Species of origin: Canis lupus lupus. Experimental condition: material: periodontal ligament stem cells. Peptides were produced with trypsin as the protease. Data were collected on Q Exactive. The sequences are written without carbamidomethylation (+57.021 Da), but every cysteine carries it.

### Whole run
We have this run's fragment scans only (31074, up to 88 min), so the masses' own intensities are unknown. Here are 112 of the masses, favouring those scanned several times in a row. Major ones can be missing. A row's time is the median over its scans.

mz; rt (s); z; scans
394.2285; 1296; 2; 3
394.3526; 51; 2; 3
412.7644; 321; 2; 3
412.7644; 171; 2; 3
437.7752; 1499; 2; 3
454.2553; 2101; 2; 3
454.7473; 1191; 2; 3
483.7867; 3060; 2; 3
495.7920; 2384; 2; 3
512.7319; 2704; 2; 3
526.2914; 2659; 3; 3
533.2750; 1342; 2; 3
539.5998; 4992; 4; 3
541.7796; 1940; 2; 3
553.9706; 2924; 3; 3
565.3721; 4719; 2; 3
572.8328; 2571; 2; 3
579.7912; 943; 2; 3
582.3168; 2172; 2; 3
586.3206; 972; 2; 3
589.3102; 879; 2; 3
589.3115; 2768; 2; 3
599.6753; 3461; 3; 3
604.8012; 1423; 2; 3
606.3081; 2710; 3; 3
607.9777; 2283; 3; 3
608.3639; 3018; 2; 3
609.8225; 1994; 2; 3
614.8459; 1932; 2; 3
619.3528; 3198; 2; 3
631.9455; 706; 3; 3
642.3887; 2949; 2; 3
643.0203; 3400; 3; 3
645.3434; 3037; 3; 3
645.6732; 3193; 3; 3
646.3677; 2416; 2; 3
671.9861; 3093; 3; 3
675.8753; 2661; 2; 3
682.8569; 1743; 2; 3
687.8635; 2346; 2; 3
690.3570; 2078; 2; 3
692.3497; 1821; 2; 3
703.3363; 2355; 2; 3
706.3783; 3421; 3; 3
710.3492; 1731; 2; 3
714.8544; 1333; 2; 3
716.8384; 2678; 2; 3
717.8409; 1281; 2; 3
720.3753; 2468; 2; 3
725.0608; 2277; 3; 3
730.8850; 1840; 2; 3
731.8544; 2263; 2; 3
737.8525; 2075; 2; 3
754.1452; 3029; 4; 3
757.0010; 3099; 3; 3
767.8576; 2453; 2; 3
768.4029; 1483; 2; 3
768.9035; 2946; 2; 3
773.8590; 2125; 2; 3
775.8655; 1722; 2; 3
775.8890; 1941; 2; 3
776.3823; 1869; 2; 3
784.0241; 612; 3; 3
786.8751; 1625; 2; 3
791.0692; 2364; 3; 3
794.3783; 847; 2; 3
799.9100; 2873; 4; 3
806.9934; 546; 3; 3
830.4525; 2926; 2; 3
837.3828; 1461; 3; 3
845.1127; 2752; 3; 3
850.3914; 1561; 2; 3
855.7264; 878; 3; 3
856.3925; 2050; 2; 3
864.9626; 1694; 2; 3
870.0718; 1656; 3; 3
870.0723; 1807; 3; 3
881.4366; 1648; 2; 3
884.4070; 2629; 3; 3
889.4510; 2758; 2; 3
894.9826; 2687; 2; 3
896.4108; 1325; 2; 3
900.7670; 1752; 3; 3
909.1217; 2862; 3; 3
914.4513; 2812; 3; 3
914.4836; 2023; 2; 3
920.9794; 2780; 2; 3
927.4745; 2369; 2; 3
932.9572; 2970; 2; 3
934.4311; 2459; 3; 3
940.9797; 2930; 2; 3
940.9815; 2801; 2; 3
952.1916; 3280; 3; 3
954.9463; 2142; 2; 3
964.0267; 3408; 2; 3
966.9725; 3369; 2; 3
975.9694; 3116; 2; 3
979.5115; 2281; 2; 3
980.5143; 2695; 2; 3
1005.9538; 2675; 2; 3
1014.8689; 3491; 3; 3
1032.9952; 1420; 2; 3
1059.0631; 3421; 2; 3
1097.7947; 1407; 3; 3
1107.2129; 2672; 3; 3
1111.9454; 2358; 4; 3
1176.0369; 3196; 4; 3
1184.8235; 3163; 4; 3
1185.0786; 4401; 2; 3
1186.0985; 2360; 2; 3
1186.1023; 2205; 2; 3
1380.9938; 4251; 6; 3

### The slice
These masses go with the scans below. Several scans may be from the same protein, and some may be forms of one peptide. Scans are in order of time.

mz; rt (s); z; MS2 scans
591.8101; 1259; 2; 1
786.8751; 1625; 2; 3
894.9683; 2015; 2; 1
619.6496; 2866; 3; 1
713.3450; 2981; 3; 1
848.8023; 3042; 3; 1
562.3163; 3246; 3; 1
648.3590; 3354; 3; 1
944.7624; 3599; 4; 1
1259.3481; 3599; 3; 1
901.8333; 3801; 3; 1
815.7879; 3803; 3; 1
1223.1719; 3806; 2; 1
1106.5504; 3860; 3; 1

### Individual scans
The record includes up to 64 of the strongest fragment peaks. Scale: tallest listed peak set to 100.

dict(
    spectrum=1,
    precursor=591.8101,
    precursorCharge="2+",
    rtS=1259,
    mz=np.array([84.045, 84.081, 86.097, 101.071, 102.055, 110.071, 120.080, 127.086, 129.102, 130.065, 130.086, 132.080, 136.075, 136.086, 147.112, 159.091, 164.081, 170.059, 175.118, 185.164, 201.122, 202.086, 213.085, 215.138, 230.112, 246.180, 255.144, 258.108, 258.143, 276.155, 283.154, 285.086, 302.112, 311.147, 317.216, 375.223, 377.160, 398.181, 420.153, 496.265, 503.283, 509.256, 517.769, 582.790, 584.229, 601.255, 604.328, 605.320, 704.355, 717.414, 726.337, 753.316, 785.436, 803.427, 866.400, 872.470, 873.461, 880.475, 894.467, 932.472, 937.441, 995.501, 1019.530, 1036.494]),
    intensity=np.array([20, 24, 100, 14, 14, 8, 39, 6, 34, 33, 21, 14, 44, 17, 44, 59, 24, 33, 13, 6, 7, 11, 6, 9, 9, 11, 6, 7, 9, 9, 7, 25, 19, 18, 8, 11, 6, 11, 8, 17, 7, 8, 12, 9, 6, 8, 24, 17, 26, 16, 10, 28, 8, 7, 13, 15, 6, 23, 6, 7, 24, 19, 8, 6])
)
Matched peaks:
ion	m/z
y1	147.112
y2	246.180
y3	317.216
y7	785.436
y8	872.470
y9	1019.530
b1	164.081
b2	311.147
b3	398.181
b6	753.316
b6 2+	377.160
b7	866.400
b8	937.441
b9	1036.494
y1-H2O	129.102
y1-NH3	130.086
a1	136.086
a2	283.154
immonium E-H2O	84.045
immonium K-NH3	84.081
immonium L/I	86.097
immonium E	102.055
immonium H	110.071
immonium F	120.080
Best hit: (+26)-HFSPEEIAVK
Chance of being right: 65%
Protein: Heat shock protein beta-6 (HSPB6, A0A8P0TTI9), if the peptide is right

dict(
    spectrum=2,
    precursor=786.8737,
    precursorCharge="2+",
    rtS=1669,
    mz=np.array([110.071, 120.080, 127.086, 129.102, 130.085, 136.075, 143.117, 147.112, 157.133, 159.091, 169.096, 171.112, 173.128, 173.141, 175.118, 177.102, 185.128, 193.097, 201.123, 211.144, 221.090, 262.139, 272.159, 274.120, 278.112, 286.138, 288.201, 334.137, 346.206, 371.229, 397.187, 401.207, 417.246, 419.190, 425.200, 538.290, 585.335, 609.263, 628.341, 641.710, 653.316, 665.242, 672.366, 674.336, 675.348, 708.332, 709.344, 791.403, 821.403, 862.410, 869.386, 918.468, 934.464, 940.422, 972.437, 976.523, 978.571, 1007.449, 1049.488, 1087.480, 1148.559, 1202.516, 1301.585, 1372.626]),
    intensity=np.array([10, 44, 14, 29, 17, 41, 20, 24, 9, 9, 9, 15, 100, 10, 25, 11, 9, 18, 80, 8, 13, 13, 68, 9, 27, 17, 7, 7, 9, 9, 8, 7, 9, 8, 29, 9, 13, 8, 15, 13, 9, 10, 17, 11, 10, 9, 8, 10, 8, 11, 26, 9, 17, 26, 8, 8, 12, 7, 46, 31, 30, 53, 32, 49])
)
Matched peaks:
ion	m/z
y1	147.112
y2	262.139
y3	425.200
y4	538.290
y5	653.316
y7	869.386
y8	940.422
y9	1087.480
y10	1202.516
y11	1301.585
y12	1372.626
b2	201.123
b3	272.159
b4	371.229
b8	791.403
b11	1148.559
y1-H2O	129.102
y1-NH3	130.085
a2	173.128
internal VA-CO	143.117
internal VA	171.112
internal AVD	286.138
internal DFA	334.137
immonium F	120.080
immonium Y	136.075
Best hit: TVAVDFASEDIYDK
Chance of being right: 99%
Protein: Very-long-chain 3-oxoacyl-CoA reductase (HSD17B12, A0A8C0MDV5)

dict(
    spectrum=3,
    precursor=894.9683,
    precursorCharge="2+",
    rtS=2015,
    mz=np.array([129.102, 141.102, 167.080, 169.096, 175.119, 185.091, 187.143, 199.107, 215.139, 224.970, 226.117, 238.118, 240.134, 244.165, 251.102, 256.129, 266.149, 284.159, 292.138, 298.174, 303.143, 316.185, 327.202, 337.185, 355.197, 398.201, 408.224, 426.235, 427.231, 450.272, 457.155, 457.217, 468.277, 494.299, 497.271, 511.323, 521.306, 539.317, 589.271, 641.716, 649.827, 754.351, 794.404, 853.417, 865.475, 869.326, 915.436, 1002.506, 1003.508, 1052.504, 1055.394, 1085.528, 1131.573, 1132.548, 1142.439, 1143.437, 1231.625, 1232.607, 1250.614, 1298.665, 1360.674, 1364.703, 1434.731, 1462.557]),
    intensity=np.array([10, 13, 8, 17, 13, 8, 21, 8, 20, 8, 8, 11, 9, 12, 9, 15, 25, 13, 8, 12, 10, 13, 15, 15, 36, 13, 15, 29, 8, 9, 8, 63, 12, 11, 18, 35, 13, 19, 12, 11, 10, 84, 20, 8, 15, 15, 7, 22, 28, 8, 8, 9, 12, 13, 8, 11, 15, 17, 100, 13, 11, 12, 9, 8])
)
Matched peaks:
ion	m/z
y2	303.143
y4	457.217
y7	754.351
y8	853.417
y10	1052.504
y12	1250.614
y14	1434.731
b2	169.096
b3	256.129
b4	355.197
b5	426.235
b6	539.317
y12-H2O	1232.607
b3-H2O	238.118
b4-H2O	337.185
b5-H2O	408.224
b6-H2O	521.306
a2	141.102
a4	327.202
a6	511.323
internal PS-H2O	167.080
internal PS	185.091
internal PT	199.107
internal PSV-H2O	266.149
internal PSV	284.159
internal PGH	292.138
internal PTAQ	398.201
internal PSVAL	468.277
internal PTAQV	497.271
internal PAEPGH	589.271
Best hit: APSVALPTAQVPAEPGHF
Chance of being right: 99%
Protein: Heat shock protein beta-6 (HSPB6, A0A8P0TTI9)

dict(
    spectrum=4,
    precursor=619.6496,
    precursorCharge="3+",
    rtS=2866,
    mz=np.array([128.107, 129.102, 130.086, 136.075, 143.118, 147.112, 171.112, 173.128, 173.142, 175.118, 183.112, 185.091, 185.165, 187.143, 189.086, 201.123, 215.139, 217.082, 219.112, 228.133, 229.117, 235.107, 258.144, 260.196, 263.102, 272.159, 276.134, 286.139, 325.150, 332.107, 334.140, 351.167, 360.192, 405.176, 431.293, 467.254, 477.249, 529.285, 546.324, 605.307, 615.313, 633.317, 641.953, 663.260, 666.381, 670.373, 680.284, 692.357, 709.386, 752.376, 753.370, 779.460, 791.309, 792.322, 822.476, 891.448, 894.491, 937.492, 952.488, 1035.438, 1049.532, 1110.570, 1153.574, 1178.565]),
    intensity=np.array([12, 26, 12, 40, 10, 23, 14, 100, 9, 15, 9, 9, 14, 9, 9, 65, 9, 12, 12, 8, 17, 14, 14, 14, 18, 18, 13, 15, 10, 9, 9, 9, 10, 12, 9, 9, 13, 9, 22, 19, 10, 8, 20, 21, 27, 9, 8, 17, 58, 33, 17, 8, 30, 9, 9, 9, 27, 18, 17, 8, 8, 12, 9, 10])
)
Relative to scan 2, this peptide measures about 284.19 Da heavier. Recurring here: scan 2's b2, b3 and y1. Moved by the same mass: scan 2's y2 to 546.324 (y4 here), y3 to 709.386 (y5 here), y4 to 822.476 (y6 here), y5 to 937.492 (y7 here), y7 to 1153.574 (y9 here).
Matched peaks:
ion	m/z
y1	147.112
y2	260.196
y3	431.293
y4	546.324
y5	709.386
y6	822.476
y7	937.492
y9	1153.574
b2	201.123
b3	272.159
b6	633.317
y1-H2O	129.102
y1-NH3	130.086
y5-NH3	692.357
b2-H2O	183.112
b6-H2O	615.313
a2	173.128
internal VA-CO	143.118
internal VA	171.112
internal SE-CO	189.086
internal SE	217.082
internal FA	219.112
internal DI	229.117
internal DF-CO	235.107
internal DF	263.102
internal AVD	286.139
internal SED	332.107
internal DFA	334.140
immonium Y	136.075
Best hit: TVAVDFASEDIYDK(carb)IK
Chance of being right: 90%
Protein: Very-long-chain 3-oxoacyl-CoA reductase (HSD17B12, A0A8C0MDV5)

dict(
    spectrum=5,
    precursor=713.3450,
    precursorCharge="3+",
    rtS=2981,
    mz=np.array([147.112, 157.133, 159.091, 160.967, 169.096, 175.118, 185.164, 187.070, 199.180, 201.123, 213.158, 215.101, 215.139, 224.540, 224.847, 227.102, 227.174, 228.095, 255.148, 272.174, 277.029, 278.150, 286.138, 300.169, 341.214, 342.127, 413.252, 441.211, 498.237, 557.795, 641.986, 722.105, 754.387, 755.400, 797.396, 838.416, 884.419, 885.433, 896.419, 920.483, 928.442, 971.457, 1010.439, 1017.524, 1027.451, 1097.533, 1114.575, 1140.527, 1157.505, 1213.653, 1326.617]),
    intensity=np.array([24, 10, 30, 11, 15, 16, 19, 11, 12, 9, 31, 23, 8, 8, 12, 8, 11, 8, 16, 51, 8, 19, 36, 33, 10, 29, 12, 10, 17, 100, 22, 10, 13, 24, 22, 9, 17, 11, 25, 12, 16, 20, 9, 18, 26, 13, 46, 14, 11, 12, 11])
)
Matched peaks: no assignments
Best hit: unassigned

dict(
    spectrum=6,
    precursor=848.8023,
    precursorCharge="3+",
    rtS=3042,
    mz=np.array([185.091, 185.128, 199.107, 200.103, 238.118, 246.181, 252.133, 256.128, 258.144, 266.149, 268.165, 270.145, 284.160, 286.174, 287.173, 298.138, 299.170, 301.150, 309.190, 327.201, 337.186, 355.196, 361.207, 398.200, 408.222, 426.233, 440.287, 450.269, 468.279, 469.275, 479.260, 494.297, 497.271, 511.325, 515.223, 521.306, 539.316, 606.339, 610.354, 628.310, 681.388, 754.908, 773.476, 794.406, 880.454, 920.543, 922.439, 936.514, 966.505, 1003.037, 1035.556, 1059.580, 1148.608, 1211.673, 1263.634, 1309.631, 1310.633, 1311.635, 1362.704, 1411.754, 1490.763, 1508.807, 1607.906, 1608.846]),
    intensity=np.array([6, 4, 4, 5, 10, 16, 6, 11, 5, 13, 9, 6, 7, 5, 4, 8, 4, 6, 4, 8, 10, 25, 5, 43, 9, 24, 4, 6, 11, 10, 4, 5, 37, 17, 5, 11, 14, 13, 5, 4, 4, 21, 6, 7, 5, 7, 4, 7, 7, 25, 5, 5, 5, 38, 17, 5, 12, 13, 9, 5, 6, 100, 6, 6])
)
Matched peaks:
ion	m/z
y2	246.181
y3	361.207
y7	773.476
y8	920.543
y11	1211.673
y11 2+	606.339
y13	1411.754
y14	1508.807
y14 2+	754.908
y19 2+	1003.037
y20 2+	1059.580
b3	256.128
b4	355.196
b5	426.233
b6	539.316
b10	936.514
b21 2+	1035.556
b3-H2O	238.118
b4-H2O	337.186
b5-H2O	408.222
b6-H2O	521.306
a4	327.201
a6	511.325
internal PS	185.091
internal AL	185.128
internal PT	199.107
internal AQ	200.103
internal PTA-H2O	252.133
internal SVA	258.144
internal PSV-H2O	266.149
internal VPA	268.165
internal PTA	270.145
internal PSV	284.160
internal PAE	298.138
internal AQV	299.170
internal TAQ	301.150
internal PTAQ	398.200
internal PSVAL	468.279
internal PTAQV	497.271
Best hit: APSVALPTAQVPAEPGHFSVLLDVK with an M+1 precursor
Chance of being right: 99%
Protein: Heat shock protein beta-6 (HSPB6, A0A8P0TTI9)

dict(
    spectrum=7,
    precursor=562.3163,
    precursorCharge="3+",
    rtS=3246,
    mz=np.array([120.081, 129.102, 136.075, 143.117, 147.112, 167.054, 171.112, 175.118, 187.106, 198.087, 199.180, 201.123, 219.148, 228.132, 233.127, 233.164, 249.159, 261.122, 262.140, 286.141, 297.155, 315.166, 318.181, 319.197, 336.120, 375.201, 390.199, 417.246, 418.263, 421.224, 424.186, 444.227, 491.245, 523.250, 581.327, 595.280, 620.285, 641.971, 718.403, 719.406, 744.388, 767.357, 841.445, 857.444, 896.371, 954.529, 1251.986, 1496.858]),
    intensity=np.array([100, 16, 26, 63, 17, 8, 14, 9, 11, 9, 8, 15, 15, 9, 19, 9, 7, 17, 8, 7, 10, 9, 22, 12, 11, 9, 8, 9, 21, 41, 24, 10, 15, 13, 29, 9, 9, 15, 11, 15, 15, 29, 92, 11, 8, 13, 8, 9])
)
Matched peaks:
ion	m/z
y1	147.112
y3	319.197
y4	418.263
y5	581.327
y6	744.388
y7	841.445
y7 2+	421.224
y8	954.529
b2	171.112
b3	318.181
b4	417.246
y1-H2O	129.102
y4-NH3 2+	201.123
a2	143.117
internal SV	187.106
internal VQ	228.132
internal PY-CO	233.127
internal PY	261.122
internal VQS-H2O	297.155
internal VQS	315.166
internal FVQ	375.201
internal PYY	424.186
internal PYYV	523.250
immonium F	120.081
immonium Y	136.075
Best hit: GIFVQSVLPYYVATK
Chance of being right: 99%
Protein: Very-long-chain 3-oxoacyl-CoA reductase (HSD17B12, A0A8C0MDV5)

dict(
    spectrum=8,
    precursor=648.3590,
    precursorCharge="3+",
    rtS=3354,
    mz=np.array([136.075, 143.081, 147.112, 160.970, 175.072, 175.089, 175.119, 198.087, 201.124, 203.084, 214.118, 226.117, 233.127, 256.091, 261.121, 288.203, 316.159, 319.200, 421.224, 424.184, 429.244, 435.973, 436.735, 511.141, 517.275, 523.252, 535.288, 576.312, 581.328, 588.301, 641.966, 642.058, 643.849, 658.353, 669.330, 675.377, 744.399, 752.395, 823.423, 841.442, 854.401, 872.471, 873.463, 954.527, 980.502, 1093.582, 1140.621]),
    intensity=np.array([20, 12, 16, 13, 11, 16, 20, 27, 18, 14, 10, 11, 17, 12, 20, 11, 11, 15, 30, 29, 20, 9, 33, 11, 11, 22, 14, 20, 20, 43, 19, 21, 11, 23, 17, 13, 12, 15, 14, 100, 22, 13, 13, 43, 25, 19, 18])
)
Compared with scan 7, this peptide measures about 258.13 Da heavier. Recurring here: that scan's y1, y3, y5, y6, y7, y7 2+ and y8. Moved by the same mass: that scan's b2 to 429.244 (b4 here), b3 to 576.312 (b5 here), b4 to 675.377 (b6 here).
Matched peaks:
ion	m/z
y1	147.112
y3	319.200
y5	581.328
y6	744.399
y7	841.442
y7 2+	421.224
y8	954.527
y10	1140.621
b3	316.159
b4	429.244
b5	576.312
b6	675.377
y4-NH3 2+	201.124
y7-H2O	823.423
b6-NH3	658.353
b8-H2O 2+	436.735
internal PY-CO	233.127
internal PY	261.121
internal PYY	424.184
internal PYYV	523.252
immonium Y	136.075
Best hit: SK(carb)GIFVQSVLPYYVATK
Chance of being right: 65%
Alternatives: (carb)-SKGIFVQSVLPYYVATK (25%)
Protein: Very-long-chain 3-oxoacyl-CoA reductase (HSD17B12, A0A8C0MDV5)

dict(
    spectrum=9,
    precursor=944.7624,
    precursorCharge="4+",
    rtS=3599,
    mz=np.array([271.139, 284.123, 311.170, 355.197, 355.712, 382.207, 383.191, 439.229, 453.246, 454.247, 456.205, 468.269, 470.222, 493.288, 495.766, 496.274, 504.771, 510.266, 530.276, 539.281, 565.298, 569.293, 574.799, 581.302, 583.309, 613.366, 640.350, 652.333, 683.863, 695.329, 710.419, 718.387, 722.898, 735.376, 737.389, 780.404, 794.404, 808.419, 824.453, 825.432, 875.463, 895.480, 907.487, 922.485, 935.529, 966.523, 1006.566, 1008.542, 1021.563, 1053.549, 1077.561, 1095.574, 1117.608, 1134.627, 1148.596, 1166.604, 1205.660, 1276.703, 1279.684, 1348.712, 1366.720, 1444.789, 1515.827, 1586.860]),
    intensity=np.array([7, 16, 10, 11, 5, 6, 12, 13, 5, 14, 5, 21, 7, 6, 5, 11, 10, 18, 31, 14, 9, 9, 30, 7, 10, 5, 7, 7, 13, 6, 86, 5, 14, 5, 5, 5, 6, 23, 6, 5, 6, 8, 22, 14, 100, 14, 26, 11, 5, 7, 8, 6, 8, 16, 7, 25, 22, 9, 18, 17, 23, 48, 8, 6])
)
Matched peaks:
ion	m/z
y6	613.366
y7	710.419
y7 2+	355.712
y9	935.529
y9 2+	468.269
y10	1006.566
y11	1134.627
y12	1205.660
y13	1276.703
y15	1444.789
y15 2+	722.898
y16	1515.827
y17	1586.860
b4	355.197
b6	569.293
b9	808.419
b10	907.487
b11	1008.542
b12	1095.574
b13	1166.604
b14	1279.684
b15	1366.720
y11-NH3	1117.608
b12-H2O	1077.561
b13-H2O	1148.596
b15-H2O	1348.712
internal QAA	271.139
internal DPA	284.123
internal AAPA	311.170
internal VDPA	383.191
internal PAAAQ	439.229
internal PSGVD	456.205
internal PEGVL	496.274
internal PAAAQA	510.266
internal PEGVLS	583.309
Best hit: LPSGVDPAAVTSALSPEGVLSIQAAPAAAQAPQPPQAVAK
Chance of being right: 99%
Protein: Heat shock protein beta-6 (HSPB6, A0A8P0TTI9)

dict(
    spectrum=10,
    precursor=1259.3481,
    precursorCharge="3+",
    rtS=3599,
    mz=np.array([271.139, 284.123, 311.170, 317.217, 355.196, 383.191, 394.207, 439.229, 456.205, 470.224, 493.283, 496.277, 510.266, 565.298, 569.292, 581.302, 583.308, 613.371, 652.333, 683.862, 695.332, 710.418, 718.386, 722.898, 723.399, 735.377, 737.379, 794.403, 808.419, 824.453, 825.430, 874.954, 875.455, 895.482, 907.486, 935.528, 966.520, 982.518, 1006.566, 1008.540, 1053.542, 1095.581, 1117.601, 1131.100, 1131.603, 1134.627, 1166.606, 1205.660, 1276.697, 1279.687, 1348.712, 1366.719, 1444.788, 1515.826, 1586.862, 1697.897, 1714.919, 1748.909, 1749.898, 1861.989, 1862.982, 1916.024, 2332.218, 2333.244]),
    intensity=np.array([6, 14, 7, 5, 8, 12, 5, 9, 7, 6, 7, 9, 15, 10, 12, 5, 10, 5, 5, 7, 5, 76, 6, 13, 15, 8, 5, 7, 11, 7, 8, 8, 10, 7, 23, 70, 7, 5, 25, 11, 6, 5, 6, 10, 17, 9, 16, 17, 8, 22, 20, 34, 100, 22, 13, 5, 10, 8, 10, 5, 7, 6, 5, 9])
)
The same neutral mass as scan 9, in a different charge state and at about the same time. The peaks in common include that scan's y10, y11, y12, y13, y15, y15 2+, y16 and y17.
Matched peaks:
ion	m/z
y3	317.217
y6	613.371
y7	710.418
y9	935.528
y10	1006.566
y11	1134.627
y12	1205.660
y13	1276.697
y15	1444.788
y15 2+	722.898
y16	1515.826
y17	1586.862
y18	1714.919
b4	355.196
b6	569.292
b8	737.379
b9	808.419
b10	907.486
b11	1008.540
b13	1166.606
b14	1279.687
b15	1366.719
b19	1748.909
b20	1861.989
b25	2332.218
y11-NH3	1117.601
y18-NH3	1697.897
b15-H2O	1348.712
internal QAA	271.139
internal DPA	284.123
internal AAPA	311.170
internal VDPA	383.191
internal APQP	394.207
internal PAAAQ	439.229
internal PSGVD	456.205
internal PEGVL	496.277
internal PAAAQA	510.266
internal PEGVLS	583.308
y15 2+ isotope	723.399
b19 isotope	1749.898
b20 isotope	1862.982
Best hit: LPSGVDPAAVTSALSPEGVLSIQAAPAAAQAPQPPQAVAK
Chance of being right: 98%
Protein: Heat shock protein beta-6 (HSPB6, A0A8P0TTI9)

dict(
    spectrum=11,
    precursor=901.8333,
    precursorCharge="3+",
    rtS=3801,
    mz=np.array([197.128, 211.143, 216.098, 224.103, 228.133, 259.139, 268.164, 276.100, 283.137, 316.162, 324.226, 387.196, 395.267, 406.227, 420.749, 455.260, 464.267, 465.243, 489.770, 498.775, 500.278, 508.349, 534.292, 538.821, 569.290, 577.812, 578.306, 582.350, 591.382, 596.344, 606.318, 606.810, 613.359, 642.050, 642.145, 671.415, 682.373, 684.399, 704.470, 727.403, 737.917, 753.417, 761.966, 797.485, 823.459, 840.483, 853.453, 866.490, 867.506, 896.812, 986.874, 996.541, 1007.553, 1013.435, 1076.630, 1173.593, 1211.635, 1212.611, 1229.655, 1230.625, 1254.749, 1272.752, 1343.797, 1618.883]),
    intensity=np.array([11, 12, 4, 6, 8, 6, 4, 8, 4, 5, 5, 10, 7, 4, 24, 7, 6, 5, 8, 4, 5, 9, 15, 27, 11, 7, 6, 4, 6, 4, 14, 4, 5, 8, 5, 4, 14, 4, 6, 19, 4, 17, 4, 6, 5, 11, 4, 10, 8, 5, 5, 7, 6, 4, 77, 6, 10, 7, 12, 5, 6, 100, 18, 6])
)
Matched peaks:
ion	m/z
y4	406.227
y5	569.290
y6	682.373
y7	753.417
y8	866.490
y10	1076.630
y10 2+	538.821
y12	1272.752
y13	1343.797
y14 2+	737.917
y16	1618.883
b2	259.139
b3	316.162
b4	387.196
b5	500.278
b6	613.359
b7	727.403
b8	840.483
b8 2+	420.749
b9 2+	464.267
b13	1229.655
y12-H2O	1254.749
b6-NH3	596.344
b8-NH3	823.459
b9-H2O 2+	455.260
b10-H2O	996.541
b10-H2O 2+	498.775
b11-H2O 2+	534.292
b12-H2O 2+	577.812
b12-NH3 2+	578.306
b13-H2O	1211.635
b13-NH3	1212.611
b13-H2O 2+	606.318
b13-NH3 2+	606.810
internal PV	197.128
internal PL	211.143
internal ASG	216.098
internal LN	228.133
internal APV	268.164
internal SGM	276.100
internal PLL	324.226
internal PLLAI	508.349
internal PVPLLA	591.382
Best hit: SK(carb)GAILNISSASGMAPVPLLAIYSATK
Chance of being right: 60%
Alternatives: (carb)-SKGAILNISSASGMAPVPLLAIYSATK (30%)
Protein: Very-long-chain 3-oxoacyl-CoA reductase (HSD17B12, A0A8C0MDV5)

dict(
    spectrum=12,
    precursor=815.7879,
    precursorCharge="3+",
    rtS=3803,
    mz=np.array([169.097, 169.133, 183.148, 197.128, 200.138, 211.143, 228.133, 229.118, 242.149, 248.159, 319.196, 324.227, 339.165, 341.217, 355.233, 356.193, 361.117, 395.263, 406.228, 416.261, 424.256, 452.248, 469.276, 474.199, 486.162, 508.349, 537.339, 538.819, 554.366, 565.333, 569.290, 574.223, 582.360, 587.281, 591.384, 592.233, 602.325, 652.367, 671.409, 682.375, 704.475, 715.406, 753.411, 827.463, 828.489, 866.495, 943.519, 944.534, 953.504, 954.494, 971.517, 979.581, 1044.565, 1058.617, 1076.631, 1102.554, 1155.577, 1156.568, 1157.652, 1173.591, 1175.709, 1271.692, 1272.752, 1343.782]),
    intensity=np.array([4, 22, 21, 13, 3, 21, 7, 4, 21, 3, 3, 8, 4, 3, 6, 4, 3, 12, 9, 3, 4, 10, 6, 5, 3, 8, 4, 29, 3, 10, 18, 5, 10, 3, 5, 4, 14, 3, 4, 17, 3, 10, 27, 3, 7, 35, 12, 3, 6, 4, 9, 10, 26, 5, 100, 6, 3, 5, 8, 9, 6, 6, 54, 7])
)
Matched peaks:
ion	m/z
y2	248.159
y3	319.196
y4	406.228
y5	569.290
y6	682.375
y7	753.411
y8	866.495
y9	979.581
y10	1076.631
y10 2+	538.819
y11	1175.709
y12	1272.752
y13	1343.782
b3	242.149
b4	355.233
b5	469.276
b6	582.360
b9	827.463
b11	971.517
b12	1102.554
b13	1173.591
y10-H2O	1058.617
b5-NH3	452.248
b6-NH3	565.333
b7-NH3	652.367
b11-H2O	953.504
b11-NH3	954.494
b13-H2O	1155.577
b13-NH3	1156.568
a6	554.366
a11	943.519
internal AP	169.097
internal PV-CO	169.133
internal PL-CO	183.148
internal PV	197.128
internal LN-CO	200.138
internal PL	211.143
internal LN	228.133
internal PLL	324.227
internal ILN	341.217
internal PLLA	395.263
internal PLLAI	508.349
internal PVPLLA	591.384
internal PLLAIY	671.409
Best hit: GAILNISSASGMAPVPLLAIYSATK
Chance of being right: 99%
Protein: Very-long-chain 3-oxoacyl-CoA reductase (HSD17B12, A0A8C0MDV5)

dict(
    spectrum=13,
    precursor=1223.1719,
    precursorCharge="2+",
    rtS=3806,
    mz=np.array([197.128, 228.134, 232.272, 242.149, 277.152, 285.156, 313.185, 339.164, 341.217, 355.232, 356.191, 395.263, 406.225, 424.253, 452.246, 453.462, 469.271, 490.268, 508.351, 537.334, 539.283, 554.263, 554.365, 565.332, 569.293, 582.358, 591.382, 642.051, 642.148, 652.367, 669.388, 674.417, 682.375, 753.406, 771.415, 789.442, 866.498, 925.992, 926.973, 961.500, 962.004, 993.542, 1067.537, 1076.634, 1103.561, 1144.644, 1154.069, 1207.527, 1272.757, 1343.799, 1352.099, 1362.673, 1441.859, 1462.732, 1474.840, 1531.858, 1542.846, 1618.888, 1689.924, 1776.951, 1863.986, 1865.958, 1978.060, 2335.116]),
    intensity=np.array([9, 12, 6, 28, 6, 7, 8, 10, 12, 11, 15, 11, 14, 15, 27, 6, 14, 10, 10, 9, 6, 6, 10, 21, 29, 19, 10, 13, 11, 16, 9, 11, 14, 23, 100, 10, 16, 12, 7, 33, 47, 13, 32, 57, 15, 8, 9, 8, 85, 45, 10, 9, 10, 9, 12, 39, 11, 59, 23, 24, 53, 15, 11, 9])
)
The same neutral mass as scan 12, at another charge and at about the same time. The peaks in common include scan 12's y4, y5, y6, y7, y8, y10, y12 and y13.
Matched peaks:
ion	m/z
y4	406.225
y5	569.293
y6	682.375
y7	753.406
y8	866.498
y10	1076.634
y12	1272.757
y13	1343.799
y14	1474.840
y15	1531.858
y16	1618.888
y17	1689.924
y18	1776.951
y19	1863.986
b3	242.149
b4	355.232
b5	469.271
b6	582.358
b7	669.388
b5-NH3	452.246
b6-NH3	565.332
b7-NH3	652.367
a6	554.365
internal PV	197.128
internal LN	228.134
internal IY	277.152
internal ILN	341.217
internal PLLA	395.263
internal PLLAI	508.351
internal PVPLLA	591.382
Best hit: GAILNISSASGMAPVPLLAIYSATK
Chance of being right: 99%
Protein: Very-long-chain 3-oxoacyl-CoA reductase (HSD17B12, A0A8C0MDV5)

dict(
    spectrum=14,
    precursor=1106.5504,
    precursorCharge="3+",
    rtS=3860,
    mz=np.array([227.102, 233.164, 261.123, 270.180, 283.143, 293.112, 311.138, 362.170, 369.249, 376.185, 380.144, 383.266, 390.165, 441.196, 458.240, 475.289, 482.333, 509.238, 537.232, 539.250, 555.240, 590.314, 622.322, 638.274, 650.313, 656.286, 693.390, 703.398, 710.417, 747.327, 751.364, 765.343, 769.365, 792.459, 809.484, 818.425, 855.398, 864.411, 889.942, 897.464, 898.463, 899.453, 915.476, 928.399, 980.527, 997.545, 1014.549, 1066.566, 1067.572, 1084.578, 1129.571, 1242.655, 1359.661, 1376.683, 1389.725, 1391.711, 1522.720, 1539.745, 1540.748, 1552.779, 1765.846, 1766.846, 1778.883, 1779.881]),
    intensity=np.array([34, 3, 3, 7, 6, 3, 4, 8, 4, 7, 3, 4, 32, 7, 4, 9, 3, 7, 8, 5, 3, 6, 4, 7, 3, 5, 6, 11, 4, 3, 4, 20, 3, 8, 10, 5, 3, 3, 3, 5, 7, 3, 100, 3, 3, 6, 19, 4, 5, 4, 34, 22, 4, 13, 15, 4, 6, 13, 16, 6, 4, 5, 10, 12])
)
Matched peaks:
ion	m/z
y4	475.289
y5	590.314
y6	703.398
y7	818.425
y8	915.476
y8 2+	458.240
y9	1014.549
y10	1129.571
y11	1242.655
y12	1389.725
y13	1552.779
y15	1778.883
y15 2+	889.942
b3	270.180
b4	383.266
b5	482.333
b7	710.417
b8	809.484
b10	997.545
b11	1084.578
b13	1376.683
b14	1539.745
b16	1765.846
y8-H2O	897.464
b7-NH3	693.390
b8-NH3	792.459
b10-NH3	980.527
b11-H2O	1066.566
b13-NH3	1359.661
b14-NH3	1522.720
internal PE	227.102
internal YP	261.123
internal YF-CO	283.143
internal YE	293.112
internal YF	311.138
internal GVLV	369.249
internal FLD	376.185
internal SYE	380.144
internal EYP	390.165
internal PDLD	441.196
internal PEYF	537.232
internal YFLD	539.250
internal PDLDN	555.240
internal PEYFL	650.313
internal PDLDNT	656.286
internal PEYFLD	765.343
b11-H2O isotope	1067.572
b14 isotope	1540.748
b16 isotope	1766.846
y15 isotope	1779.881
Best hit: IGVLVNNVGMSYEYPEYFLDVPDLDNTIK
Chance of being right: 99%
Protein: Very-long-chain 3-oxoacyl-CoA reductase (HSD17B12, A0A8C0MDV5)

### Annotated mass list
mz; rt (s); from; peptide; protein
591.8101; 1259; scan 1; (+26)-HFSPEEIAVK (uncertain); HSPB6, if the peptide is right
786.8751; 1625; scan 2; TVAVDFASEDIYDK; HSD17B12
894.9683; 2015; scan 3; APSVALPTAQVPAEPGHF; HSPB6
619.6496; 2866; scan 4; TVAVDFASEDIYDK(carb)IK; HSD17B12
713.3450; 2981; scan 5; no label; -
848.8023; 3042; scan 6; APSVALPTAQVPAEPGHFSVLLDVK with an M+1 precursor; HSPB6
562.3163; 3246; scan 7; GIFVQSVLPYYVATK; HSD17B12
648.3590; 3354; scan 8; SK(carb)GIFVQSVLPYYVATK (site uncertain); HSD17B12
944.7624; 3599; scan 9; LPSGVDPAAVTSALSPEGVLSIQAAPAAAQAPQPPQAVAK; HSPB6
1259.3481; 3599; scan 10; LPSGVDPAAVTSALSPEGVLSIQAAPAAAQAPQPPQAVAK; HSPB6
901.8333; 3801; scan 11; SK(carb)GAILNISSASGMAPVPLLAIYSATK (site uncertain); HSD17B12
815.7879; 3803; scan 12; GAILNISSASGMAPVPLLAIYSATK; HSD17B12
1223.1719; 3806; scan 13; GAILNISSASGMAPVPLLAIYSATK; HSD17B12
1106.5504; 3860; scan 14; IGVLVNNVGMSYEYPEYFLDVPDLDNTIK; HSD17B12

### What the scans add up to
- Scans 2, 4, 7, 8, 11, 12, 13 and 14: 7 peptides of Very-long-chain 3-oxoacyl-CoA reductase (HSD17B12, A0A8C0MDV5). These scans cover residues 104-119, 127-155, 180-206 and 222-238 of its 312 residues.
- Scans 3, 6, 9 and 10: 3 peptides of Heat shock protein beta-6 (HSPB6, A0A8P0TTI9). These scans cover residues 57-81 and 123-162 of its 162 residues. Scan 1 may belong here too.